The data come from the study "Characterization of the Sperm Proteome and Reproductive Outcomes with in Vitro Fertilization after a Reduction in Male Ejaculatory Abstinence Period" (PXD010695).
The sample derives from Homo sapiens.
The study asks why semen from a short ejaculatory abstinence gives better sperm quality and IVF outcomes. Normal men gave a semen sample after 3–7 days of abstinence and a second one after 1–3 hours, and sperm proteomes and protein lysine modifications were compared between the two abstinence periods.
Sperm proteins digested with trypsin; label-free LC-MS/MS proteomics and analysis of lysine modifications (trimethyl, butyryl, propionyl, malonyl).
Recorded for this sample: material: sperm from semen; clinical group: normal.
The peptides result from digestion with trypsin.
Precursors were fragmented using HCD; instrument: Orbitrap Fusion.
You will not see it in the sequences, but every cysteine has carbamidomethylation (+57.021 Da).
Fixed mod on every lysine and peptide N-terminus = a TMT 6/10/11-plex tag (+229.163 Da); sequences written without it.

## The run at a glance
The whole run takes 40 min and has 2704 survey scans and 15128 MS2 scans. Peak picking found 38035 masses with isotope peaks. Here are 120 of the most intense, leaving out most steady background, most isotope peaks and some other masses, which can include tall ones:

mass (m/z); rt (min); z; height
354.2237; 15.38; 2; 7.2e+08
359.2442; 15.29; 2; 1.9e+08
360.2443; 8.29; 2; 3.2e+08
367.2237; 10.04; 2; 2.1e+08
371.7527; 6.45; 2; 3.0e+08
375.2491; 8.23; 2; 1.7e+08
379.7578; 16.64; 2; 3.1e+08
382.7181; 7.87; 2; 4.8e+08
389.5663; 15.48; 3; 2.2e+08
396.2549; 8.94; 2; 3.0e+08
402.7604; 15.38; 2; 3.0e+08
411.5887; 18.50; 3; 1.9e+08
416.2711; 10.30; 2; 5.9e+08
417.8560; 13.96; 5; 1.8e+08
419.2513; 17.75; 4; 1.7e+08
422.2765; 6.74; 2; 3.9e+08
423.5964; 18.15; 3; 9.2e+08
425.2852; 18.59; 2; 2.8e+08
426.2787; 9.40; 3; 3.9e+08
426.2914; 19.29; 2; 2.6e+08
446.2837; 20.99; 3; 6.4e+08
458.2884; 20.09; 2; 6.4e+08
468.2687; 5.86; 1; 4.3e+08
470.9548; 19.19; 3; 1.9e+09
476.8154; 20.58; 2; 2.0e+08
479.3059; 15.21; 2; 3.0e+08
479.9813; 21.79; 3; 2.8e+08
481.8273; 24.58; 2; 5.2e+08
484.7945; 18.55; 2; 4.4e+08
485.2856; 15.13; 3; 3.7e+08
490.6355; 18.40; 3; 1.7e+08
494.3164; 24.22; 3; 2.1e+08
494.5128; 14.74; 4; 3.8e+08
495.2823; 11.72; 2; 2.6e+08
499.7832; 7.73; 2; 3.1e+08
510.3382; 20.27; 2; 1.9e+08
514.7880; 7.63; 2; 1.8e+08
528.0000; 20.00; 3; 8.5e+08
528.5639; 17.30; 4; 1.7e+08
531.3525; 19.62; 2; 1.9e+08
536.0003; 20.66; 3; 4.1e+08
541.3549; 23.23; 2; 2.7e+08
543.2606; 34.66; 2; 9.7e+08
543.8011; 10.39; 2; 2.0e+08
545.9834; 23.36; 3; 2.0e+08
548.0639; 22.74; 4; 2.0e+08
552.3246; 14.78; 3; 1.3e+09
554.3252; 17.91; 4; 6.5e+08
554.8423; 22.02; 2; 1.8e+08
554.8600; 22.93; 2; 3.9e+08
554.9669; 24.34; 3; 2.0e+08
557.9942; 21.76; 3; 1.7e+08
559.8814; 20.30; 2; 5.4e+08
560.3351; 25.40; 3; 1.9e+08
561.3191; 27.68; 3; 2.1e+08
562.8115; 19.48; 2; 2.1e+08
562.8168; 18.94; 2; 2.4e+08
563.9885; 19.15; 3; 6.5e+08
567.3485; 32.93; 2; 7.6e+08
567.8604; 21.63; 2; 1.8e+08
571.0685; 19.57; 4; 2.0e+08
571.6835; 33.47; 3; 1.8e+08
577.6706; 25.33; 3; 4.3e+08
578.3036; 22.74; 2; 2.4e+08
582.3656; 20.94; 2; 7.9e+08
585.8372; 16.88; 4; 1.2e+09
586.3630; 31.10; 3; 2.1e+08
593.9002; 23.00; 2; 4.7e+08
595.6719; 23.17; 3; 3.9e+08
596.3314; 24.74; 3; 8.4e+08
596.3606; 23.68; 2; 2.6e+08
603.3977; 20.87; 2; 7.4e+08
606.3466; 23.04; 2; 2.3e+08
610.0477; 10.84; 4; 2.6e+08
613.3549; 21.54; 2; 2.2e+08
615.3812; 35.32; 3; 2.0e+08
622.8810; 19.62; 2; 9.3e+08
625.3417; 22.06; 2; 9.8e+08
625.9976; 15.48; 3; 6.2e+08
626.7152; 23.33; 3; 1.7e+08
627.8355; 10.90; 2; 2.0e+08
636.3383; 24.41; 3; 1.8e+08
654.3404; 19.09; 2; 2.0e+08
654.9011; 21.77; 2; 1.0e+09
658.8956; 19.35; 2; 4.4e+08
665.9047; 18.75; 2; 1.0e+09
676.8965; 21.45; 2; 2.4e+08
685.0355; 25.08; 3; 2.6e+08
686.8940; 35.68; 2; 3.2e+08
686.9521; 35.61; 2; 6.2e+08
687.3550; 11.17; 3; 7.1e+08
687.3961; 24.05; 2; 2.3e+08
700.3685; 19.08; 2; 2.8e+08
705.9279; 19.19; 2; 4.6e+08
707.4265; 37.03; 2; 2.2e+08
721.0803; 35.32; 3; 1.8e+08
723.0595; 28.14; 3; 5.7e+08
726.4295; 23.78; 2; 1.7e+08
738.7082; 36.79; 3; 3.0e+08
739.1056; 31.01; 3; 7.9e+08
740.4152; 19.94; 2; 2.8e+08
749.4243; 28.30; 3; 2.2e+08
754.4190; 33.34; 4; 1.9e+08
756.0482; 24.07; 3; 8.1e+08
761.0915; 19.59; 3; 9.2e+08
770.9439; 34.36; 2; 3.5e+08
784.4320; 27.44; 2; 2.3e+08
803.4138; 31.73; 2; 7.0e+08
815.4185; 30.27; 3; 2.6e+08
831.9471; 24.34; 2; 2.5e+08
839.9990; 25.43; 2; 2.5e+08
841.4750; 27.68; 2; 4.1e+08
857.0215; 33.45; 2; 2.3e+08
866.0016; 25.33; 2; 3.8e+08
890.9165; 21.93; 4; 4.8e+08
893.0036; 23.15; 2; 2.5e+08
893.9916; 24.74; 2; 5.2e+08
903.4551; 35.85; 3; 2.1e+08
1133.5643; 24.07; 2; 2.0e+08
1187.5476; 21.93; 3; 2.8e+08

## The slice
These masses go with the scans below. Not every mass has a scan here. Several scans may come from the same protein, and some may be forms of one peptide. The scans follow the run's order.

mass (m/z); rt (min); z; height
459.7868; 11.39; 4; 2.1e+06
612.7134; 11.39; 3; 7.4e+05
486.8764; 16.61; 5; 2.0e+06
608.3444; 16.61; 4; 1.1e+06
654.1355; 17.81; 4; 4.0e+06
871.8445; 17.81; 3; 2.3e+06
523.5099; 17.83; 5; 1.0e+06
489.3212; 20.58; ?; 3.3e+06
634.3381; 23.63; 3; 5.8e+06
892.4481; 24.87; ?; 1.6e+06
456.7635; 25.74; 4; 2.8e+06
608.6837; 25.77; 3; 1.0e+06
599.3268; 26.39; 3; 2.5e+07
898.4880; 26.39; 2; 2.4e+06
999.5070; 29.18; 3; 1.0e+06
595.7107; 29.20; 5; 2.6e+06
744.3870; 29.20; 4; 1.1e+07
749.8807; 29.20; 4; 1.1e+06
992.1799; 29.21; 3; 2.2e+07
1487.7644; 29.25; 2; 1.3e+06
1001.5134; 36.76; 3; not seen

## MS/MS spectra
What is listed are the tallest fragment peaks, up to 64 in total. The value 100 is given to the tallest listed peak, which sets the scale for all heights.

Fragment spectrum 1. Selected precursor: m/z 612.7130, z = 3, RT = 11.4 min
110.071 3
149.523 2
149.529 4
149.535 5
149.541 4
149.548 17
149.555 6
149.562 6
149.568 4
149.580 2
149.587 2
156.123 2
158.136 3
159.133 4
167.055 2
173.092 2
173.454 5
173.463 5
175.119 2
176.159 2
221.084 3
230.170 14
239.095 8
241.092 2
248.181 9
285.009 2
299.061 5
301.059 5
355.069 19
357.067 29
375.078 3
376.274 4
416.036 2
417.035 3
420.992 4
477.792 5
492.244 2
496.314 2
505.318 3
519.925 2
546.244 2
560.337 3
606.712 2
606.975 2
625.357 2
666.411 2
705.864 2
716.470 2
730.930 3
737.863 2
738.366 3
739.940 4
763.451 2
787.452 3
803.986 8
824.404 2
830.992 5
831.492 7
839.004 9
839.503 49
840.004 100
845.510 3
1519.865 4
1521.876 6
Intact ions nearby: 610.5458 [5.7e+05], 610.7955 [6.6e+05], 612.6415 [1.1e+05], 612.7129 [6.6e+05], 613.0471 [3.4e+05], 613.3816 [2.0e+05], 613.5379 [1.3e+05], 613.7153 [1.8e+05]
Potential peptides: {"KEEKEEK": 0.65, "EKEEKEK": 0.20}
Protein: Protein NOXP20 (FAM114A1, Q8IWE2) (or a close relative), if the peptide is right
Annotated peaks (top candidate):
110.071 3 <n/a>
149.523 2 <n/a>
149.529 4 <n/a>
149.535 5 <n/a>
149.541 4 <n/a>
149.548 17 <n/a>
149.555 6 <n/a>
149.562 6 <n/a>
149.568 4 <n/a>
149.580 2 <n/a>
149.587 2 <n/a>
156.123 2 <n/a>
158.136 3 <n/a>
159.133 4 <n/a>
167.055 2 <n/a>
173.092 2 <n/a>
173.454 5 <n/a>
173.463 5 <n/a>
175.119 2 <n/a>
176.159 2 <n/a>
221.084 3 <n/a>
230.170 14 <whole tag>
239.095 8 <n/a>
241.092 2 <n/a>
248.181 9 <n/a>
285.009 2 <n/a>
299.061 5 <n/a>
301.059 5 <n/a>
355.069 19 <n/a>
357.067 29 <n/a>
375.078 3 <n/a>
376.274 4 <y(1)+>
416.036 2 <n/a>
417.035 3 <n/a>
420.992 4 <n/a>
477.792 5 <n/a>
492.244 2 <n/a>
496.314 2 <y(4)++>
505.318 3 <y(2)+>
519.925 2 <n/a>
546.244 2 <n/a>
560.337 3 <n/a>
606.712 2 <precursor-H2O+++>
606.975 2 <n/a>
625.357 2 <y(6)++>
666.411 2 <b(5)++>
705.864 2 <n/a>
716.470 2 <b(2)+>
730.930 3 <b(6)++>
737.863 2 <n/a>
738.366 3 <n/a>
739.940 4 <n/a>
763.451 2 <n/a>
787.452 3 <n/a>
803.986 8 <n/a>
824.404 2 <n/a>
830.992 5 <n/a>
831.492 7 <n/a>
839.004 9 <n/a>
839.503 49 <n/a>
840.004 100 <n/a>
845.510 3 <b(3)+>
1519.865 4 <n/a>
1521.876 6 <n/a>

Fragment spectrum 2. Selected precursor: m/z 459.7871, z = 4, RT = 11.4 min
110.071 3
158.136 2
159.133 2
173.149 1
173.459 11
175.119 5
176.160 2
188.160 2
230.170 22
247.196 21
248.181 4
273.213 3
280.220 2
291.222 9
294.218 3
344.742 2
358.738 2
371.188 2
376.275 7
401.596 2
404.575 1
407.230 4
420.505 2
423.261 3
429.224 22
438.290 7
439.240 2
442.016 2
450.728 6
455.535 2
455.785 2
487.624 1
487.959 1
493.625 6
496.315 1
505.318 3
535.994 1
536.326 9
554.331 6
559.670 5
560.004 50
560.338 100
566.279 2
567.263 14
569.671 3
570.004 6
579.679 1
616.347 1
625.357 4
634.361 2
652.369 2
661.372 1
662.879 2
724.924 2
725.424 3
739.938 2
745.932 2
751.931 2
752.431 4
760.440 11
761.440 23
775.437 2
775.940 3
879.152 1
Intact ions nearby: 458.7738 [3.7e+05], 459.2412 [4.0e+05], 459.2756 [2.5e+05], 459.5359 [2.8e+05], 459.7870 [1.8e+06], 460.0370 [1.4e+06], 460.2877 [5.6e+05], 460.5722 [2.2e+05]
Potential peptides: {"KEEKEEK": 0.90}
Protein: Protein NOXP20 (FAM114A1, Q8IWE2) (or a close relative)
Annotated peaks:
110.071 3 <n/a>
158.136 2 <n/a>
159.133 2 <n/a>
173.149 1 <n/a>
173.459 11 <n/a>
175.119 5 <n/a>
176.160 2 <n/a>
188.160 2 <n/a>
230.170 22 <whole tag>
247.196 21 <n/a>
248.181 4 <n/a>
273.213 3 <n/a>
280.220 2 <n/a>
291.222 9 <n/a>
294.218 3 <b(1)++>
344.742 2 <n/a>
358.738 2 <b(2)++>
371.188 2 <n/a>
376.275 7 <y(1)+>
401.596 2 <b(4)+++>
404.575 1 <n/a>
407.230 4 <n/a>
420.505 2 <n/a>
423.261 3 <b(3)++>
429.224 22 <n/a>
438.290 7 <n/a>
439.240 2 <n/a>
442.016 2 <n/a>
450.728 6 <n/a>
455.535 2 <precursor-NH3++++>
455.785 2 <precursor-NH3++++ isotope>
487.624 1 <b(6)+++>
487.959 1 <b(6)+++ isotope>
493.625 6 <n/a>
496.315 1 <y(4)++>
505.318 3 <y(2)+>
535.994 1 <n/a>
536.326 9 <n/a>
554.331 6 <n/a>
559.670 5 <n/a>
560.004 50 <n/a>
560.338 100 <n/a>
566.279 2 <n/a>
567.263 14 <n/a>
569.671 3 <n/a>
570.004 6 <n/a>
579.679 1 <n/a>
616.347 1 <y(3)-H2O+>
625.357 4 <y(6)++>
634.361 2 <y(3)+>
652.369 2 <n/a>
661.372 1 <n/a>
662.879 2 <n/a>
724.924 2 <n/a>
725.424 3 <n/a>
739.938 2 <n/a>
745.932 2 <n/a>
751.931 2 <n/a>
752.431 4 <n/a>
760.440 11 <n/a>
761.440 23 <n/a>
775.437 2 <n/a>
775.940 3 <n/a>
879.152 1 <n/a>

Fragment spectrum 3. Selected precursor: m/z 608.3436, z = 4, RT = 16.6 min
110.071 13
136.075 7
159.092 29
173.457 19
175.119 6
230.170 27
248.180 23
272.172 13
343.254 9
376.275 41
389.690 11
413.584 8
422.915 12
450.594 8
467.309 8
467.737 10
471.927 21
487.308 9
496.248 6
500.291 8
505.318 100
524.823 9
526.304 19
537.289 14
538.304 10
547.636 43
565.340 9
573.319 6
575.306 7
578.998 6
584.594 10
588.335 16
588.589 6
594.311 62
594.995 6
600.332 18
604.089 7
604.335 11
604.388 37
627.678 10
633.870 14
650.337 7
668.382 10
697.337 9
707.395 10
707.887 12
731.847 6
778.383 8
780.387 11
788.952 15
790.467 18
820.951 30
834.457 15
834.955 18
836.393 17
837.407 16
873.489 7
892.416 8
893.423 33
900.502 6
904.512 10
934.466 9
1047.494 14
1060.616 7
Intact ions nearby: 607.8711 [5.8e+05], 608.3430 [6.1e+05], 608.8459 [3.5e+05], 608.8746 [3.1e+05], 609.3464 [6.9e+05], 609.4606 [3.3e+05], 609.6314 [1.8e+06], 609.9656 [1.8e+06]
Potential peptides: {"RKEQEHM(+15.99)INWVEK": 0.99}
Protein: ATP synthase peripheral stalk subunit b, mitochondrial (ATP5PB, P24539)
Annotated peaks:
110.071 13 <Imm-H>
136.075 7 <n/a>
159.092 29 <Imm-W>
173.457 19 <n/a>
175.119 6 <n/a>
230.170 27 <whole tag>
248.180 23 <n/a>
272.172 13 <n/a>
343.254 9 <n/a>
376.275 41 <y(1)+>
389.690 11 <n/a>
413.584 8 <n/a>
422.915 12 <b(6)+++>
450.594 8 <n/a>
467.309 8 <n/a>
467.737 10 <n/a>
471.927 21 <b(7)+++>
487.308 9 <y(2)-H2O+>
496.248 6 <n/a>
500.291 8 <y(6)-H2O++>
505.318 100 <y(2)+>
524.823 9 <n/a>
526.304 19 <n/a>
537.289 14 <n/a>
538.304 10 <n/a>
547.636 43 <b(9)+++>
565.340 9 <b(5)++>
573.319 6 <n/a>
575.306 7 <n/a>
578.998 6 <n/a>
584.594 10 <n/a>
588.335 16 <n/a>
588.589 6 <n/a>
594.311 62 <n/a>
594.995 6 <n/a>
600.332 18 <n/a>
604.089 7 <precursor-NH3++++>
604.335 11 <precursor-NH3++++ isotope>
604.388 37 <y(3)+>
627.678 10 <n/a>
633.870 14 <b(6)++>
650.337 7 <n/a>
668.382 10 <n/a>
697.337 9 <n/a>
707.395 10 <n/a>
707.887 12 <n/a>
731.847 6 <n/a>
778.383 8 <n/a>
780.387 11 <n/a>
788.952 15 <n/a>
790.467 18 <y(4)+>
820.951 30 <b(9)++>
834.457 15 <n/a>
834.955 18 <n/a>
836.393 17 <n/a>
837.407 16 <n/a>
873.489 7 <n/a>
892.416 8 <n/a>
893.423 33 <n/a>
900.502 6 <n/a>
904.512 10 <y(5)+>
934.466 9 <n/a>
1047.494 14 <n/a>
1060.616 7 <n/a>

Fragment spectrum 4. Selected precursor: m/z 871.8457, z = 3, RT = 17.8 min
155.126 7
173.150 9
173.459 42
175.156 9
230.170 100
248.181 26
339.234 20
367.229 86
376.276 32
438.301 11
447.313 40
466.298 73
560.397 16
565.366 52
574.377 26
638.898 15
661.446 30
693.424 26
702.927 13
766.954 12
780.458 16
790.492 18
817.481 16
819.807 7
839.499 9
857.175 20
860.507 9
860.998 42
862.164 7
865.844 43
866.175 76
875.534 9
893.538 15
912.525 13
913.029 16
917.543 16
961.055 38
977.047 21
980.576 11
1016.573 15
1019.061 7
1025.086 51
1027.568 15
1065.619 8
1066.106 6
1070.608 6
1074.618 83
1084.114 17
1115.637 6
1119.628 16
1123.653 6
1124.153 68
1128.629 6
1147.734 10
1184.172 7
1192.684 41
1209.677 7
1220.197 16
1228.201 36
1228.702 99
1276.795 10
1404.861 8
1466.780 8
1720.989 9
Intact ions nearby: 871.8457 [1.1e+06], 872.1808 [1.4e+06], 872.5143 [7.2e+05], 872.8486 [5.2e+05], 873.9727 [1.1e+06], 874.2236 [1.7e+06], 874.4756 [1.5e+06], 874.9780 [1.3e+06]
Potential peptides: {"HVVQSISTQQEKETIAK": 0.99}
Protein: ATP synthase peripheral stalk subunit b, mitochondrial (ATP5PB, P24539)
Annotated peaks:
155.126 7 <n/a>
173.150 9 <n/a>
173.459 42 <n/a>
175.156 9 <n/a>
230.170 100 <whole tag>
248.181 26 <n/a>
339.234 20 <a(1)+>
367.229 86 <b(1)+>
376.276 32 <y(1)+>
438.301 11 <a(2)+>
447.313 40 <y(2)+>
466.298 73 <b(2)+>
560.397 16 <y(3)+>
565.366 52 <b(3)+>
574.377 26 <y(6)++>
638.898 15 <y(7)++>
661.446 30 <y(4)+>
693.424 26 <b(4)+>
702.927 13 <y(8)++>
766.954 12 <y(9)++>
780.458 16 <b(5)+>
790.492 18 <y(5)+>
817.481 16 <y(10)++>
819.807 7 <n/a>
839.499 9 <n/a>
857.175 20 <n/a>
860.507 9 <n/a>
860.998 42 <y(11)++>
862.164 7 <n/a>
865.844 43 <precursor-H2O+++>
866.175 76 <precursor-NH3+++>
875.534 9 <b(6)-H2O+>
893.538 15 <b(6)+>
912.525 13 <b(12)++>
913.029 16 <b(12)++ isotope>
917.543 16 <y(12)++>
961.055 38 <y(13)++>
977.047 21 <b(13)++>
980.576 11 <b(7)+>
1016.573 15 <y(14)-NH3++>
1019.061 7 <b(14)-NH3++>
1025.086 51 <y(14)++>
1027.568 15 <b(14)++>
1065.619 8 <y(15)-H2O++>
1066.106 6 <y(15)-NH3++>
1070.608 6 <n/a>
1074.618 83 <y(15)++>
1084.114 17 <b(15)++>
1115.637 6 <y(16)-NH3++>
1119.628 16 <b(16)++>
1123.653 6 <n/a>
1124.153 68 <y(16)++>
1128.629 6 <n/a>
1147.734 10 <n/a>
1184.172 7 <n/a>
1192.684 41 <n/a>
1209.677 7 <b(9)+>
1220.197 16 <n/a>
1228.201 36 <n/a>
1228.702 99 <n/a>
1276.795 10 <y(7)+>
1404.861 8 <n/a>
1466.780 8 <b(11)+>
1720.989 9 <y(11)+>

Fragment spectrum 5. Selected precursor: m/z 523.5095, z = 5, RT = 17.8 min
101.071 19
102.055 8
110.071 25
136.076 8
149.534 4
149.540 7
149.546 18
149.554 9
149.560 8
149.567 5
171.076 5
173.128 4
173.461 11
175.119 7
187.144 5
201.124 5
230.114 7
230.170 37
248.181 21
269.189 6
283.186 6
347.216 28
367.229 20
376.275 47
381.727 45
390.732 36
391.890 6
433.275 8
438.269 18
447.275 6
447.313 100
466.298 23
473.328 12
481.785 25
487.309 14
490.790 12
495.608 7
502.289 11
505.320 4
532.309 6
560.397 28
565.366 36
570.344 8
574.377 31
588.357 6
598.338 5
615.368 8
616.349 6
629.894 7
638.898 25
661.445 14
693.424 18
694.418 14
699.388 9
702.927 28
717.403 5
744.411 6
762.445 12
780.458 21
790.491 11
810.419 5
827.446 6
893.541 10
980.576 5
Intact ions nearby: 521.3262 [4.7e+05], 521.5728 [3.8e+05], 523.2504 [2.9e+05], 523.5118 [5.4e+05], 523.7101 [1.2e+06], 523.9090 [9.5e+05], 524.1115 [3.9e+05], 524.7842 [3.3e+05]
The same neutral mass as scan 4, at another charge and at about the same time. The peaks in common include scan 4's y(1)+, y(2)+, y(3)+, y(4)+, y(5)+, y(6)++, y(7)++ and y(8)++.
Potential peptides: {"HVVQSISTQQEKETIAK": 0.99}
Protein: ATP synthase peripheral stalk subunit b, mitochondrial (ATP5PB, P24539)
Annotated peaks:
101.071 19 <Imm-Q>
102.055 8 <Imm-E>
110.071 25 <Imm-H>
136.076 8 <n/a>
149.534 4 <n/a>
149.540 7 <n/a>
149.546 18 <n/a>
149.554 9 <n/a>
149.560 8 <n/a>
149.567 5 <n/a>
171.076 5 <n/a>
173.128 4 <internal-SI-CO>
173.461 11 <n/a>
175.119 7 <n/a>
187.144 5 <n/a>
201.124 5 <internal-SI>
230.114 7 <internal-TQ>
230.170 37 <whole tag>
248.181 21 <n/a>
269.189 6 <n/a>
283.186 6 <b(3)++>
347.216 28 <b(4)++>
367.229 20 <b(1)+>
376.275 47 <y(1)+>
381.727 45 <b(5)-H2O++>
390.732 36 <b(5)++>
391.890 6 <n/a>
433.275 8 <n/a>
438.269 18 <b(6)-H2O++>
447.275 6 <b(6)++>
447.313 100 <y(2)+>
466.298 23 <b(2)+>
473.328 12 <n/a>
481.785 25 <b(7)-H2O++>
487.309 14 <internal-EK>
490.790 12 <b(7)++>
495.608 7 <n/a>
502.289 11 <n/a>
505.320 4 <n/a>
532.309 6 <b(8)-H2O++>
560.397 28 <y(3)+>
565.366 36 <b(3)+>
570.344 8 <internal-KET-H2O>
574.377 31 <y(6)++>
588.357 6 <internal-KET>
598.338 5 <internal-EKE-H2O>
615.368 8 <internal-QEK>
616.349 6 <internal-EKE>
629.894 7 <y(7)-H2O++>
638.898 25 <y(7)++>
661.445 14 <y(4)+>
693.424 18 <b(4)+>
694.418 14 <y(8)-NH3++>
699.388 9 <n/a>
702.927 28 <y(8)++>
717.403 5 <internal-EKET>
744.411 6 <internal-QEKE>
762.445 12 <b(5)-H2O+>
780.458 21 <b(5)+>
790.491 11 <y(5)+>
810.419 5 <n/a>
827.446 6 <n/a>
893.541 10 <b(6)+>
980.576 5 <b(7)+>

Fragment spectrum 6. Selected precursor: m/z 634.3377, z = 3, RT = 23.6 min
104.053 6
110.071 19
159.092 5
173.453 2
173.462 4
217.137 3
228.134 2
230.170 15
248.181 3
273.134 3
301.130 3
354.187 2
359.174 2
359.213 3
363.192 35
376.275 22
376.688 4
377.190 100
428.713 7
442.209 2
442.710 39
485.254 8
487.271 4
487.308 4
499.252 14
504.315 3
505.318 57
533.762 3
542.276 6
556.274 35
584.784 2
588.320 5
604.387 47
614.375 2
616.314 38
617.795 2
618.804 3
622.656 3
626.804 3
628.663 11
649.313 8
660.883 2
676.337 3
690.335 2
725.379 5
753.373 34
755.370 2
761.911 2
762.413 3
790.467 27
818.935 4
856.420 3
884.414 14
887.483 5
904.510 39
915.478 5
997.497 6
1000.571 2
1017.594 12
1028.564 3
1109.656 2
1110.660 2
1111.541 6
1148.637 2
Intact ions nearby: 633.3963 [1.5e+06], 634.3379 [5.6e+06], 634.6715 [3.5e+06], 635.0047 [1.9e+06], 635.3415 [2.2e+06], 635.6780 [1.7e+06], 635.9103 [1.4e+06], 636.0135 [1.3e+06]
Compared with scan 3, this peptide measures about 529.35 Da lighter. The peaks in common include that scan's y(1)+, y(2)+, y(3)+, y(4)+ and y(5)+. Shifted by that mass, divided by the ion's charge: that scan's b(9)++ to 556.274 (b(7)++ here).
Potential peptides: {"EQEHMINWVEK": 0.99}
Protein: ATP synthase peripheral stalk subunit b, mitochondrial (ATP5PB, P24539)
Annotated peaks:
104.053 6 <Imm-M>
110.071 19 <Imm-H>
159.092 5 <Imm-W>
173.453 2 <n/a>
173.462 4 <n/a>
217.137 3 <n/a>
228.134 2 <internal-IN>
230.170 15 <whole tag>
248.181 3 <n/a>
273.134 3 <internal-NW-CO>
301.130 3 <internal-NW>
354.187 2 <n/a>
359.174 2 <internal-MIN>
359.213 3 <b(1)+>
363.192 35 <n/a>
376.275 22 <y(1)+>
376.688 4 <n/a>
377.190 100 <b(4)++>
428.713 7 <n/a>
442.209 2 <n/a>
442.710 39 <b(5)++>
485.254 8 <n/a>
487.271 4 <b(2)+>
487.308 4 <y(2)-H2O+>
499.252 14 <b(6)++>
504.315 3 <n/a>
505.318 57 <y(2)+>
533.762 3 <n/a>
542.276 6 <n/a>
556.274 35 <b(7)++>
584.784 2 <n/a>
588.320 5 <a(3)+>
604.387 47 <y(3)+>
614.375 2 <n/a>
616.314 38 <b(3)+>
617.795 2 <n/a>
618.804 3 <n/a>
622.656 3 <n/a>
626.804 3 <n/a>
628.663 11 <precursor-NH3+++>
649.313 8 <b(8)++>
660.883 2 <n/a>
676.337 3 <n/a>
690.335 2 <b(9)-NH3++>
725.379 5 <a(4)+>
753.373 34 <b(4)+>
755.370 2 <n/a>
761.911 2 <n/a>
762.413 3 <n/a>
790.467 27 <y(4)+>
818.935 4 <n/a>
856.420 3 <a(5)+>
884.414 14 <b(5)+>
887.483 5 <y(5)-NH3+>
904.510 39 <y(5)+>
915.478 5 <n/a>
997.497 6 <b(6)+>
1000.571 2 <y(6)-NH3+>
1017.594 12 <y(6)+>
1028.564 3 <n/a>
1109.656 2 <n/a>
1110.660 2 <n/a>
1111.541 6 <b(7)+>
1148.637 2 <y(7)+>

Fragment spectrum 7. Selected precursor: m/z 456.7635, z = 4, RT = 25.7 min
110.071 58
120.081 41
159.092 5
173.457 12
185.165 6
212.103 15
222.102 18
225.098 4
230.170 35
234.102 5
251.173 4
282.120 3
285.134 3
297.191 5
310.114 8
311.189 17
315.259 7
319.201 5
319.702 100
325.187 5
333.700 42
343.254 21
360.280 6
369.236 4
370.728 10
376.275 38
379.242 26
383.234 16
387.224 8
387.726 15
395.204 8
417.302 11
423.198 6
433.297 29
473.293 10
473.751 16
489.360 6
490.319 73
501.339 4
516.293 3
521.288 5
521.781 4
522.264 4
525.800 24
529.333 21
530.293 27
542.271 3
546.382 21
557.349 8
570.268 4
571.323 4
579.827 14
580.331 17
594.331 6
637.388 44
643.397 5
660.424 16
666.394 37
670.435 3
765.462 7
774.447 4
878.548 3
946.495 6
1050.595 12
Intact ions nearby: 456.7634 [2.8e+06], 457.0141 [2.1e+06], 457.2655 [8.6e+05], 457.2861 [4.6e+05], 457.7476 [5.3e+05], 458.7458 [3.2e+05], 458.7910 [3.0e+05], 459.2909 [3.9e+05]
Potential peptides: {"IWHVIGDHFNK": 0.99}
Protein: Brefeldin A-inhibited guanine nucleotide-exchange protein 2 (ARFGEF2, Q9Y6D5)
Annotated peaks:
110.071 58 <Imm-H>
120.081 41 <Imm-F>
159.092 5 <Imm-W>
173.457 12 <n/a>
185.165 6 <n/a>
212.103 15 <n/a>
222.102 18 <n/a>
225.098 4 <n/a>
230.170 35 <whole tag>
234.102 5 <n/a>
251.173 4 <n/a>
282.120 3 <n/a>
285.134 3 <internal-HF>
297.191 5 <n/a>
310.114 8 <internal-GDH>
311.189 17 <n/a>
315.259 7 <a(1)+>
319.201 5 <y(3)++>
319.702 100 <n/a>
325.187 5 <n/a>
333.700 42 <b(3)++>
343.254 21 <b(1)+>
360.280 6 <n/a>
369.236 4 <n/a>
370.728 10 <n/a>
376.275 38 <y(1)+>
379.242 26 <n/a>
383.234 16 <b(4)++>
387.224 8 <n/a>
387.726 15 <y(4)++>
395.204 8 <n/a>
417.302 11 <n/a>
423.198 6 <internal-IGDH>
433.297 29 <n/a>
473.293 10 <y(2)-NH3+>
473.751 16 <y(6)++>
489.360 6 <n/a>
490.319 73 <y(2)+>
501.339 4 <a(2)+>
516.293 3 <n/a>
521.288 5 <y(7)-H2O++>
521.781 4 <y(7)-NH3++>
522.264 4 <n/a>
525.800 24 <b(7)++>
529.333 21 <b(2)+>
530.293 27 <y(7)++>
542.271 3 <n/a>
546.382 21 <n/a>
557.349 8 <n/a>
570.268 4 <n/a>
571.323 4 <n/a>
579.827 14 <y(8)++>
580.331 17 <y(8)++ isotope>
594.331 6 <b(8)++>
637.388 44 <y(3)+>
643.397 5 <n/a>
660.424 16 <n/a>
666.394 37 <b(3)+>
670.435 3 <n/a>
765.462 7 <b(4)+>
774.447 4 <y(4)+>
878.548 3 <b(5)+>
946.495 6 <y(6)+>
1050.595 12 <b(7)+>

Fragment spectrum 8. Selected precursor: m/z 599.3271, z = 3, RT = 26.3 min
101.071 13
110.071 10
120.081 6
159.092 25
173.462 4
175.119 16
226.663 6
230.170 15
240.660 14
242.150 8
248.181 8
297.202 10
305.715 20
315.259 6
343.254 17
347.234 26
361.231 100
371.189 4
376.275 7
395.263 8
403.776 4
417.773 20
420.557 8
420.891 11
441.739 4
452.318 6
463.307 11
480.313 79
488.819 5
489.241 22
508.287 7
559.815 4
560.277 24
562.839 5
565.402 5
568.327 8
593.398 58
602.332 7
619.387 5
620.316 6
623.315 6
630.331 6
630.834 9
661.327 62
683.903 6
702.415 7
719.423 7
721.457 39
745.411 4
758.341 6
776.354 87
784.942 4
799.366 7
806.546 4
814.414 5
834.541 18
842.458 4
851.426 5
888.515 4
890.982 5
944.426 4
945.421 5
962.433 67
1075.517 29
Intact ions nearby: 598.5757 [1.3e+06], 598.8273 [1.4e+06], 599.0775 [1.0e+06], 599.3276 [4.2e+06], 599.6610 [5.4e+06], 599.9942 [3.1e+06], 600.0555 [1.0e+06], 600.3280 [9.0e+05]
Potential peptides: {"IHLQLWDTAGQER": 0.99}
Protein: Ras-related protein Rab-27A (RAB27A, P51159)
Annotated peaks:
101.071 13 <Imm-Q>
110.071 10 <Imm-H>
120.081 6 <n/a>
159.092 25 <Imm-W>
173.462 4 <n/a>
175.119 16 <y(1)+>
226.663 6 <n/a>
230.170 15 <whole tag>
240.660 14 <b(2)++>
242.150 8 <internal-LQ>
248.181 8 <n/a>
297.202 10 <b(3)++>
305.715 20 <n/a>
315.259 6 <a(1)+>
343.254 17 <b(1)+>
347.234 26 <n/a>
361.231 100 <b(4)++>
371.189 4 <n/a>
376.275 7 <n/a>
395.263 8 <n/a>
403.776 4 <n/a>
417.773 20 <b(5)++>
420.557 8 <n/a>
420.891 11 <n/a>
441.739 4 <n/a>
452.318 6 <a(2)+>
463.307 11 <n/a>
480.313 79 <b(2)+>
488.819 5 <n/a>
489.241 22 <y(4)+>
508.287 7 <n/a>
559.815 4 <b(7)-NH3++>
560.277 24 <y(5)+>
562.839 5 <n/a>
565.402 5 <a(3)+>
568.327 8 <b(7)++>
593.398 58 <b(3)+>
602.332 7 <n/a>
619.387 5 <n/a>
620.316 6 <n/a>
623.315 6 <n/a>
630.331 6 <n/a>
630.834 9 <n/a>
661.327 62 <y(6)+>
683.903 6 <n/a>
702.415 7 <n/a>
719.423 7 <n/a>
721.457 39 <b(4)+>
745.411 4 <n/a>
758.341 6 <y(7)-H2O+>
776.354 87 <y(7)+>
784.942 4 <n/a>
799.366 7 <n/a>
806.546 4 <a(5)+>
814.414 5 <n/a>
834.541 18 <b(5)+>
842.458 4 <n/a>
851.426 5 <n/a>
888.515 4 <n/a>
890.982 5 <n/a>
944.426 4 <y(8)-H2O+>
945.421 5 <n/a>
962.433 67 <y(8)+>
1075.517 29 <y(9)+>

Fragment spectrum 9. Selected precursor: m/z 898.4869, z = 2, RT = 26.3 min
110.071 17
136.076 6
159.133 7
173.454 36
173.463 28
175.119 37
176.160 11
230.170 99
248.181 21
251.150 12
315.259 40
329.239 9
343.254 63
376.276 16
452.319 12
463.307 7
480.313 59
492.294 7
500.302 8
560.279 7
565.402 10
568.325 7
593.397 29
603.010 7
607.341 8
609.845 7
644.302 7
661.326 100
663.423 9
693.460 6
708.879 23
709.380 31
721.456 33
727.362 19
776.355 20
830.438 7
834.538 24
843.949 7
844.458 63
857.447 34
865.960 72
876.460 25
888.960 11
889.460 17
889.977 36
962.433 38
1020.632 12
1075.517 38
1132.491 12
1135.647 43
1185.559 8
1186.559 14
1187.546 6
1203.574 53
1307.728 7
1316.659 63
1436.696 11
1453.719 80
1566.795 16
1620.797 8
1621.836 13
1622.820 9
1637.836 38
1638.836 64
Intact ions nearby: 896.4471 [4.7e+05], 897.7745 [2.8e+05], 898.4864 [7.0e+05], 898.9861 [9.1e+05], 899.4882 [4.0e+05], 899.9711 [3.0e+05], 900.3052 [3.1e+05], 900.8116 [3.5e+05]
The same neutral mass as scan 8, in a different charge state and at about the same time. Shared peaks include scan 8's b(5)+, b(7)++, y(1)+, y(5)+, y(6)+, y(7)+, y(8)+ and y(9)+.
Potential peptides: {"IHLQLWDTAGQER": 0.99}
Protein: Ras-related protein Rab-27A (RAB27A, P51159)
Annotated peaks:
110.071 17 <Imm-H>
136.076 6 <n/a>
159.133 7 <n/a>
173.454 36 <n/a>
173.463 28 <n/a>
175.119 37 <y(1)+>
176.160 11 <n/a>
230.170 99 <whole tag>
248.181 21 <n/a>
251.150 12 <internal-HL>
315.259 40 <a(1)+>
329.239 9 <n/a>
343.254 63 <b(1)+>
376.276 16 <n/a>
452.319 12 <a(2)+>
463.307 7 <n/a>
480.313 59 <b(2)+>
492.294 7 <internal-HLQL>
500.302 8 <n/a>
560.279 7 <y(5)+>
565.402 10 <a(3)+>
568.325 7 <b(7)++>
593.397 29 <b(3)+>
603.010 7 <n/a>
607.341 8 <n/a>
609.845 7 <b(8)-H2O++>
644.302 7 <y(6)-NH3+>
661.326 100 <y(6)+>
663.423 9 <n/a>
693.460 6 <a(4)+>
708.879 23 <n/a>
709.380 31 <n/a>
721.456 33 <b(4)+>
727.362 19 <y(12)++>
776.355 20 <y(7)+>
830.438 7 <n/a>
834.538 24 <b(5)+>
843.949 7 <n/a>
844.458 63 <n/a>
857.447 34 <n/a>
865.960 72 <n/a>
876.460 25 <n/a>
888.960 11 <n/a>
889.460 17 <n/a>
889.977 36 <precursor-NH3++>
962.433 38 <y(8)+>
1020.632 12 <n/a>
1075.517 38 <y(9)+>
1132.491 12 <n/a>
1135.647 43 <b(7)+>
1185.559 8 <y(10)-H2O+>
1186.559 14 <y(10)-NH3+>
1187.546 6 <n/a>
1203.574 53 <y(10)+>
1307.728 7 <b(9)+>
1316.659 63 <y(11)+>
1436.696 11 <y(12)-NH3+>
1453.719 80 <y(12)+>
1566.795 16 <n/a>
1620.797 8 <n/a>
1621.836 13 <n/a>
1622.820 9 <n/a>
1637.836 38 <n/a>
1638.836 64 <n/a>

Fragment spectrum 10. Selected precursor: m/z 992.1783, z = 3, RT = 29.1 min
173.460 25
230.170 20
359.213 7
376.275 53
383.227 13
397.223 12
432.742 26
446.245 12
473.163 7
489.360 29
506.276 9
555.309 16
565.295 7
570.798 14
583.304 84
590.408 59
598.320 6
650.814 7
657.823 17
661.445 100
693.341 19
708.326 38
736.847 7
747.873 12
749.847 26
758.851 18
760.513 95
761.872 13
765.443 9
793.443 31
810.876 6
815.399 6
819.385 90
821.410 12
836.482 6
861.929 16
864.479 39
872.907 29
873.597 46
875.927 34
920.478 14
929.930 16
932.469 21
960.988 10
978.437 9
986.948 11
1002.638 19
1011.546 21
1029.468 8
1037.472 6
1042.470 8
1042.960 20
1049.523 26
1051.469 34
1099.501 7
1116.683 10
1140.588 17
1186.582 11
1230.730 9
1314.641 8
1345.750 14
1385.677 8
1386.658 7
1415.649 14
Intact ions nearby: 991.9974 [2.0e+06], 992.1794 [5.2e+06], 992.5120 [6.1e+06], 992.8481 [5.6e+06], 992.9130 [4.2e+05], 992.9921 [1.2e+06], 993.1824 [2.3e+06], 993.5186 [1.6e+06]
Potential peptides: {"ESHPLAFECDTLDNNEIVATIK": 0.99}
Protein: Sperm acrosome membrane-associated protein 1 (SPACA1, Q9HBV2)
Annotated peaks:
173.460 25 <n/a>
230.170 20 <whole tag>
359.213 7 <b(1)+>
376.275 53 <y(1)+>
383.227 13 <n/a>
397.223 12 <b(5)++>
432.742 26 <b(6)++>
446.245 12 <b(2)+>
473.163 7 <internal-DNNE>
489.360 29 <y(2)+>
506.276 9 <b(7)++>
555.309 16 <a(3)+>
565.295 7 <b(3)-H2O+>
570.798 14 <b(8)++>
583.304 84 <b(3)+>
590.408 59 <y(3)+>
598.320 6 <n/a>
650.814 7 <b(9)++>
657.823 17 <n/a>
661.445 100 <y(4)+>
693.341 19 <n/a>
708.326 38 <b(10)++>
736.847 7 <n/a>
747.873 12 <n/a>
749.847 26 <b(11)-H2O++>
758.851 18 <b(11)++>
760.513 95 <y(5)+>
761.872 13 <n/a>
765.443 9 <a(5)+>
793.443 31 <b(5)+>
810.876 6 <n/a>
815.399 6 <b(12)++>
819.385 90 <n/a>
821.410 12 <n/a>
836.482 6 <a(6)+>
861.929 16 <n/a>
864.479 39 <b(6)+>
872.907 29 <b(13)++>
873.597 46 <y(6)+>
875.927 34 <n/a>
920.478 14 <n/a>
929.930 16 <b(14)++>
932.469 21 <n/a>
960.988 10 <n/a>
978.437 9 <b(15)-NH3++>
986.948 11 <b(15)++>
1002.638 19 <y(7)+>
1011.546 21 <b(7)+>
1029.468 8 <n/a>
1037.472 6 <n/a>
1042.470 8 <b(16)-H2O++>
1042.960 20 <b(16)-NH3++>
1049.523 26 <n/a>
1051.469 34 <b(16)++>
1099.501 7 <b(17)-NH3++>
1116.683 10 <y(8)+>
1140.588 17 <b(8)+>
1186.582 11 <n/a>
1230.730 9 <y(9)+>
1314.641 8 <n/a>
1345.750 14 <y(10)+>
1385.677 8 <n/a>
1386.658 7 <n/a>
1415.649 14 <b(10)+>

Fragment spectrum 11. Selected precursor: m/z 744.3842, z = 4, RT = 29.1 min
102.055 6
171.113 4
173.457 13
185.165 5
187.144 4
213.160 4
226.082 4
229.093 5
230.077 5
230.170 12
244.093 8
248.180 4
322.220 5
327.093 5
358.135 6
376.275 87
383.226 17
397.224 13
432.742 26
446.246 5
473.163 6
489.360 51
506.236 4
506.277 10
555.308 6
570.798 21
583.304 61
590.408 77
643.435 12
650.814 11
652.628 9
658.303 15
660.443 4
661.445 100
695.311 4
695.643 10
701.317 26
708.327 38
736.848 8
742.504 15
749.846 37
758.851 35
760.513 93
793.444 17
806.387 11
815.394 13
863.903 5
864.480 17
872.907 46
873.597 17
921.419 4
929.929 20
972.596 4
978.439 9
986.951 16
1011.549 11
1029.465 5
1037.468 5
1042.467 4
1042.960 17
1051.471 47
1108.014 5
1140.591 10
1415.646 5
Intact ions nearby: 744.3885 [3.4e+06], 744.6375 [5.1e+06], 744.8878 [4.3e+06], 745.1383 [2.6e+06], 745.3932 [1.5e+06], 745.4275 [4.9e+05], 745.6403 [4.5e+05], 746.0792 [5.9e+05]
The same neutral mass as scan 10, at another charge and at about the same time. Shared peaks include that scan's b(15)++, b(16)++, y(1)+, y(2)+, y(3)+, y(4)+, y(5)+ and y(6)+.
Potential peptides: {"ESHPLAFECDTLDNNEIVATIK": 0.98}
Protein: Sperm acrosome membrane-associated protein 1 (SPACA1, Q9HBV2)
Annotated peaks:
102.055 6 <Imm-E>
171.113 4 <internal-VA>
173.457 13 <n/a>
185.165 5 <internal-IV-CO>
187.144 4 <n/a>
213.160 4 <internal-IV>
226.082 4 <internal-NE-H2O>
229.093 5 <internal-NN>
230.077 5 <internal-DN>
230.170 12 <whole tag>
244.093 8 <internal-NE>
248.180 4 <n/a>
322.220 5 <y(4)-H2O++>
327.093 5 <n/a>
358.135 6 <internal-NNE>
376.275 87 <y(1)+>
383.226 17 <n/a>
397.224 13 <b(5)++>
432.742 26 <b(6)++>
446.246 5 <b(2)+>
473.163 6 <internal-DNNE>
489.360 51 <y(2)+>
506.236 4 <n/a>
506.277 10 <b(7)++>
555.308 6 <a(3)+>
570.798 21 <b(8)++>
583.304 61 <b(3)+>
590.408 77 <y(3)+>
643.435 12 <y(4)-H2O+>
650.814 11 <b(9)++>
652.628 9 <n/a>
658.303 15 <n/a>
660.443 4 <n/a>
661.445 100 <y(4)+>
695.311 4 <n/a>
695.643 10 <n/a>
701.317 26 <n/a>
708.327 38 <b(10)++>
736.848 8 <n/a>
742.504 15 <y(5)-H2O+>
749.846 37 <b(11)-H2O++>
758.851 35 <b(11)++>
760.513 93 <y(5)+>
793.444 17 <b(5)+>
806.387 11 <b(12)-H2O++>
815.394 13 <b(12)++>
863.903 5 <b(13)-H2O++>
864.480 17 <b(6)+>
872.907 46 <b(13)++>
873.597 17 <y(6)+>
921.419 4 <b(14)-NH3++>
929.929 20 <b(14)++>
972.596 4 <n/a>
978.439 9 <b(15)-NH3++>
986.951 16 <b(15)++>
1011.549 11 <b(7)+>
1029.465 5 <n/a>
1037.468 5 <n/a>
1042.467 4 <b(16)-H2O++>
1042.960 17 <b(16)-NH3++>
1051.471 47 <b(16)++>
1108.014 5 <b(17)++>
1140.591 10 <b(8)+>
1415.646 5 <b(10)+>

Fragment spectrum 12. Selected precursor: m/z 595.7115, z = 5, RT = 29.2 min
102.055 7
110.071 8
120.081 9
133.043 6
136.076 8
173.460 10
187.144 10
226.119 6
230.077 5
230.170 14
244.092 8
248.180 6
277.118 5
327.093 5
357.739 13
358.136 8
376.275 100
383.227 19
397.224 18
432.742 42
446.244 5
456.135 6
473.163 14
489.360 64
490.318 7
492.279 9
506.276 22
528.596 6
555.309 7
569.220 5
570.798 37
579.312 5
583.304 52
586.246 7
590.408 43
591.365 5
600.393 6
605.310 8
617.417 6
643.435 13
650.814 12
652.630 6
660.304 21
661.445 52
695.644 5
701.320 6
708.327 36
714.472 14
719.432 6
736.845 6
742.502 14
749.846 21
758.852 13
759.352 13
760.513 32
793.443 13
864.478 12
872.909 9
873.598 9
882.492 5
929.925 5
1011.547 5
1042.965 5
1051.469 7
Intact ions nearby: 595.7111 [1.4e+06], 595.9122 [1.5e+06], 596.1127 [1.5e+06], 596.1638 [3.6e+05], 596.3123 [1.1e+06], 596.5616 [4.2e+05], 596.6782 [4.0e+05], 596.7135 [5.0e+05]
Same neutral mass as scan 10, in a different charge state and at about the same time. Shared peaks include scan 10's b(14)++, b(16)++, y(1)+, y(2)+, y(3)+, y(4)+, y(5)+ and y(6)+.
Potential peptides: {"ESHPLAFECDTLDNNEIVATIK": 0.99}
Protein: Sperm acrosome membrane-associated protein 1 (SPACA1, Q9HBV2)
Annotated peaks:
102.055 7 <Imm-E>
110.071 8 <Imm-H>
120.081 9 <Imm-F>
133.043 6 <Imm-C(cam)>
136.076 8 <n/a>
173.460 10 <n/a>
187.144 10 <n/a>
226.119 6 <n/a>
230.077 5 <internal-DN>
230.170 14 <whole tag>
244.092 8 <internal-NE>
248.180 6 <n/a>
277.118 5 <internal-FE>
327.093 5 <n/a>
357.739 13 <n/a>
358.136 8 <internal-NNE>
376.275 100 <y(1)+>
383.227 19 <n/a>
397.224 18 <b(5)++>
432.742 42 <b(6)++>
446.244 5 <b(2)+>
456.135 6 <n/a>
473.163 14 <internal-DNNE>
489.360 64 <y(2)+>
490.318 7 <n/a>
492.279 9 <n/a>
506.276 22 <b(7)++>
528.596 6 <n/a>
555.309 7 <a(3)+>
569.220 5 <n/a>
570.798 37 <b(8)++>
579.312 5 <n/a>
583.304 52 <b(3)+>
586.246 7 <n/a>
590.408 43 <y(3)+>
591.365 5 <n/a>
600.393 6 <n/a>
605.310 8 <n/a>
617.417 6 <n/a>
643.435 13 <y(4)-H2O+>
650.814 12 <b(9)++>
652.630 6 <n/a>
660.304 21 <n/a>
661.445 52 <y(4)+>
695.644 5 <n/a>
701.320 6 <n/a>
708.327 36 <b(10)++>
714.472 14 <n/a>
719.432 6 <n/a>
736.845 6 <n/a>
742.502 14 <y(5)-H2O+>
749.846 21 <b(11)-H2O++>
758.852 13 <b(11)++>
759.352 13 <b(11)++ isotope>
760.513 32 <y(5)+>
793.443 13 <b(5)+>
864.478 12 <b(6)+>
872.909 9 <b(13)++>
873.598 9 <y(6)+>
882.492 5 <n/a>
929.925 5 <b(14)++>
1011.547 5 <b(7)+>
1042.965 5 <b(16)-NH3++>
1051.469 7 <b(16)++>

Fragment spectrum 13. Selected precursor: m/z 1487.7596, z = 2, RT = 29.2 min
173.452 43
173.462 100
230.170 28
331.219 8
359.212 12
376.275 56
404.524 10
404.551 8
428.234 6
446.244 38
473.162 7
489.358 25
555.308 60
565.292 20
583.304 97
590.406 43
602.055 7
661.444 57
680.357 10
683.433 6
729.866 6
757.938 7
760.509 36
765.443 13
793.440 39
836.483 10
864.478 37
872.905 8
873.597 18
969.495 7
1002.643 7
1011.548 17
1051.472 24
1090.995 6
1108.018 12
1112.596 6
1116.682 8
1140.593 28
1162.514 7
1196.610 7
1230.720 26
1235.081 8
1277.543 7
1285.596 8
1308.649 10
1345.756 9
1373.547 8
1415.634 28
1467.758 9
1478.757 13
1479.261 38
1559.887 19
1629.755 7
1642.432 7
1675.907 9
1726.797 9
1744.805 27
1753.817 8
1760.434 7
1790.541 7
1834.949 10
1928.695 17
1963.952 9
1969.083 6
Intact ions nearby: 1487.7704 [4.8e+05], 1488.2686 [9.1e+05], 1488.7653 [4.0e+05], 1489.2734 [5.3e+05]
Same neutral mass as scan 11, in a different charge state and at about the same time. The peaks in common include that scan's b(16)++, b(17)++, y(1)+, y(2)+, y(3)+, y(4)+, y(5)+ and y(6)+.
Potential peptides: {"ESHPLAFECDTLDNNEIVATIK": 0.99}
Protein: Sperm acrosome membrane-associated protein 1 (SPACA1, Q9HBV2)
Annotated peaks:
173.452 43 <n/a>
173.462 100 <n/a>
230.170 28 <whole tag>
331.219 8 <a(1)+>
359.212 12 <b(1)+>
376.275 56 <y(1)+>
404.524 10 <n/a>
404.551 8 <n/a>
428.234 6 <b(2)-H2O+>
446.244 38 <b(2)+>
473.162 7 <internal-DNNE>
489.358 25 <y(2)+>
555.308 60 <a(3)+>
565.292 20 <b(3)-H2O+>
583.304 97 <b(3)+>
590.406 43 <y(3)+>
602.055 7 <n/a>
661.444 57 <y(4)+>
680.357 10 <b(4)+>
683.433 6 <n/a>
729.866 6 <n/a>
757.938 7 <n/a>
760.509 36 <y(5)+>
765.443 13 <a(5)+>
793.440 39 <b(5)+>
836.483 10 <a(6)+>
864.478 37 <b(6)+>
872.905 8 <b(13)++>
873.597 18 <y(6)+>
969.495 7 <n/a>
1002.643 7 <y(7)+>
1011.548 17 <b(7)+>
1051.472 24 <b(16)++>
1090.995 6 <n/a>
1108.018 12 <b(17)++>
1112.596 6 <a(8)+>
1116.682 8 <y(8)+>
1140.593 28 <b(8)+>
1162.514 7 <n/a>
1196.610 7 <y(19)++>
1230.720 26 <y(9)+>
1235.081 8 <b(20)-NH3++>
1277.543 7 <n/a>
1285.596 8 <n/a>
1308.649 10 <y(21)++>
1345.756 9 <y(10)+>
1373.547 8 <n/a>
1415.634 28 <b(10)+>
1467.758 9 <n/a>
1478.757 13 <precursor-H2O++>
1479.261 38 <precursor-NH3++>
1559.887 19 <y(12)+>
1629.755 7 <b(12)+>
1642.432 7 <n/a>
1675.907 9 <n/a>
1726.797 9 <b(13)-H2O+>
1744.805 27 <b(13)+>
1753.817 8 <n/a>
1760.434 7 <n/a>
1790.541 7 <n/a>
1834.949 10 <y(14)+>
1928.695 17 <n/a>
1963.952 9 <y(15)+>
1969.083 6 <n/a>

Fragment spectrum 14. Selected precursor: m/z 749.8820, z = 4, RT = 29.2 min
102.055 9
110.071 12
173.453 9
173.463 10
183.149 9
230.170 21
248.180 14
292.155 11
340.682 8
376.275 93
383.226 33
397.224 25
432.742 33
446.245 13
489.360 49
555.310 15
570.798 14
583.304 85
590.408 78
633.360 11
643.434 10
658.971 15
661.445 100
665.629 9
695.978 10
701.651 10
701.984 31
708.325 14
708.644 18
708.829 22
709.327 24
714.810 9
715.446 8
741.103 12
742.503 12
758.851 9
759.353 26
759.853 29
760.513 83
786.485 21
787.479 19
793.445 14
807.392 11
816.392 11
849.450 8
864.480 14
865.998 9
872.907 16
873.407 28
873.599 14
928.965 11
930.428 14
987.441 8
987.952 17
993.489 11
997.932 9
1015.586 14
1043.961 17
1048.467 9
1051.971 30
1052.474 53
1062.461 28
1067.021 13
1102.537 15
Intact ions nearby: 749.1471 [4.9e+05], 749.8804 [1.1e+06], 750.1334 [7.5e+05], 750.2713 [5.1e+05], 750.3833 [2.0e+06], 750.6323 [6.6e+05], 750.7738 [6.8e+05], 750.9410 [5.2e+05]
Relative to scan 12, this peptide measures about 21.98 Da heavier. Shared peaks include scan 12's b(10)++, b(11)++, y(1)+, y(2)+, y(3)+, y(4)+, y(5)+ and y(6)+. Shifted by that mass, divided by the ion's charge: that scan's b(16)++ to 1062.461.
Potential peptides: {"ESHPLAFECDTLDNNEIVATIK + a sodium ion in place of a proton (+21.982 Da) (site open)": 0.90}
Protein: Sperm acrosome membrane-associated protein 1 (SPACA1, Q9HBV2)
Annotated peaks:
102.055 9 <Imm-E>
110.071 12 <Imm-H>
173.453 9 <n/a>
173.463 10 <n/a>
183.149 9 <n/a>
230.170 21 <whole tag>
248.180 14 <n/a>
292.155 11 <b(3)++>
340.682 8 <b(4)++>
376.275 93 <y(1)+>
383.226 33 <n/a>
397.224 25 <b(5)++>
432.742 33 <b(6)++>
446.245 13 <b(2)+>
489.360 49 <y(2)+>
555.310 15 <a(3)+>
570.798 14 <b(8)++>
583.304 85 <b(3)+>
590.408 78 <y(3)+>
633.360 11 <n/a>
643.434 10 <y(4)-H2O+>
658.971 15 <n/a>
661.445 100 <y(4)+>
665.629 9 <n/a>
695.978 10 <n/a>
701.651 10 <n/a>
701.984 31 <n/a>
708.325 14 <b(10)++>
708.644 18 <n/a>
708.829 22 <b(10)++ isotope>
709.327 24 <b(10)++ 2nd isotope>
714.810 9 <n/a>
715.446 8 <n/a>
741.103 12 <n/a>
742.503 12 <y(5)-H2O+>
758.851 9 <b(11)++>
759.353 26 <n/a>
759.853 29 <n/a>
760.513 83 <y(5)+>
786.485 21 <n/a>
787.479 19 <n/a>
793.445 14 <b(5)+>
807.392 11 <n/a>
816.392 11 <n/a>
849.450 8 <n/a>
864.480 14 <b(6)+>
865.998 9 <n/a>
872.907 16 <n/a>
873.407 28 <n/a>
873.599 14 <y(6)+>
928.965 11 <y(14)++>
930.428 14 <n/a>
987.441 8 <n/a>
987.952 17 <n/a>
993.489 11 <y(15)++>
997.932 9 <b(15)++>
1015.586 14 <n/a>
1043.961 17 <n/a>
1048.467 9 <n/a>
1051.971 30 <n/a>
1052.474 53 <n/a>
1062.461 28 <b(16)++>
1067.021 13 <y(16)++>
1102.537 15 <y(17)++>

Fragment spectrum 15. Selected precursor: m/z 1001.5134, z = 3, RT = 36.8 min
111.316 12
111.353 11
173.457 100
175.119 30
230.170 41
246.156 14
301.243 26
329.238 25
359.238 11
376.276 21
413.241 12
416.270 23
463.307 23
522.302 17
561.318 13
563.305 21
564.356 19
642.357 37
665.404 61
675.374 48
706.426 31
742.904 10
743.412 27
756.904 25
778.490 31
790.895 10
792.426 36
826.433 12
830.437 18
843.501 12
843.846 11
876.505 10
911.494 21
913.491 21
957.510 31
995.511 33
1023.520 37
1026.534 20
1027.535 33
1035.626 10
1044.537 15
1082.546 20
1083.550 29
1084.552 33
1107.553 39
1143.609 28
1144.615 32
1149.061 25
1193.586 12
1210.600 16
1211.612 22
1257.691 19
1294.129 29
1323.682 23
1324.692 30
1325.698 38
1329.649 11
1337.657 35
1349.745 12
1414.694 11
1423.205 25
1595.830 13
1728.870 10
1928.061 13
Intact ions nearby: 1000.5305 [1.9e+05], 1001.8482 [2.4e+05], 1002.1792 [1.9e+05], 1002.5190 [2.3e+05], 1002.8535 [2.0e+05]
Potential peptides: no confident match

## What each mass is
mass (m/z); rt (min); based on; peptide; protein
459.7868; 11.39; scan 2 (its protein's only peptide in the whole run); KEEKEEK; FAM114A1 (or a close relative) (rests on one peptide)
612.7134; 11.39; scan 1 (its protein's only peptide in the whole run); KEEKEEK (uncertain); FAM114A1 (or a close relative), if the peptide is right (rests on one peptide)
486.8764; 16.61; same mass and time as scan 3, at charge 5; RKEQEHM(+15.99)INWVEK; ATP5PB
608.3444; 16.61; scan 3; RKEQEHM(+15.99)INWVEK; ATP5PB
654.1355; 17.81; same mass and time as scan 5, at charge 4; HVVQSISTQQEKETIAK; ATP5PB
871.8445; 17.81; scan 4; HVVQSISTQQEKETIAK; ATP5PB
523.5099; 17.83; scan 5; HVVQSISTQQEKETIAK; ATP5PB
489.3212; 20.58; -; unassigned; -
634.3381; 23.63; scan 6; EQEHMINWVEK; ATP5PB
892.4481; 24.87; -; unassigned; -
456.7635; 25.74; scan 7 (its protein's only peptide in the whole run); IWHVIGDHFNK; ARFGEF2 (rests on one peptide)
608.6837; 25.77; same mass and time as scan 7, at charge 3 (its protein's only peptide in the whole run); IWHVIGDHFNK; ARFGEF2 (rests on one peptide)
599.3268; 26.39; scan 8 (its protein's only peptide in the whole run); IHLQLWDTAGQER; RAB27A (rests on one peptide)
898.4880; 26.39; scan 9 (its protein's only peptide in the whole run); IHLQLWDTAGQER; RAB27A (rests on one peptide)
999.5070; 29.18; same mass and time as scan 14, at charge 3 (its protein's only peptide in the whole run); ESHPLAFECDTLDNNEIVATIK + a sodium ion in place of a proton (+21.982 Da) (site open); SPACA1 (rests on one peptide)
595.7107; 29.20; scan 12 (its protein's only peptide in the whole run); ESHPLAFECDTLDNNEIVATIK; SPACA1 (rests on one peptide)
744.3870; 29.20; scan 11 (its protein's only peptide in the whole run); ESHPLAFECDTLDNNEIVATIK; SPACA1 (rests on one peptide)
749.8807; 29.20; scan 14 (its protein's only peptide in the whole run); ESHPLAFECDTLDNNEIVATIK, carrying a sodium ion in place of a proton (+21.982 Da) at an undetermined site; SPACA1 (rests on one peptide)
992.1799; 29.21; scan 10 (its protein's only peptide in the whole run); ESHPLAFECDTLDNNEIVATIK; SPACA1 (rests on one peptide)
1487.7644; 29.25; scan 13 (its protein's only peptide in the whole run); ESHPLAFECDTLDNNEIVATIK; SPACA1 (rests on one peptide)
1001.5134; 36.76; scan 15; unassigned; -

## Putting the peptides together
- Scans 3, 4, 5 and 6: 3 peptides of ATP synthase peripheral stalk subunit b, mitochondrial (ATP5PB, P24539). These scans cover residues 209-238 of its 256 residues.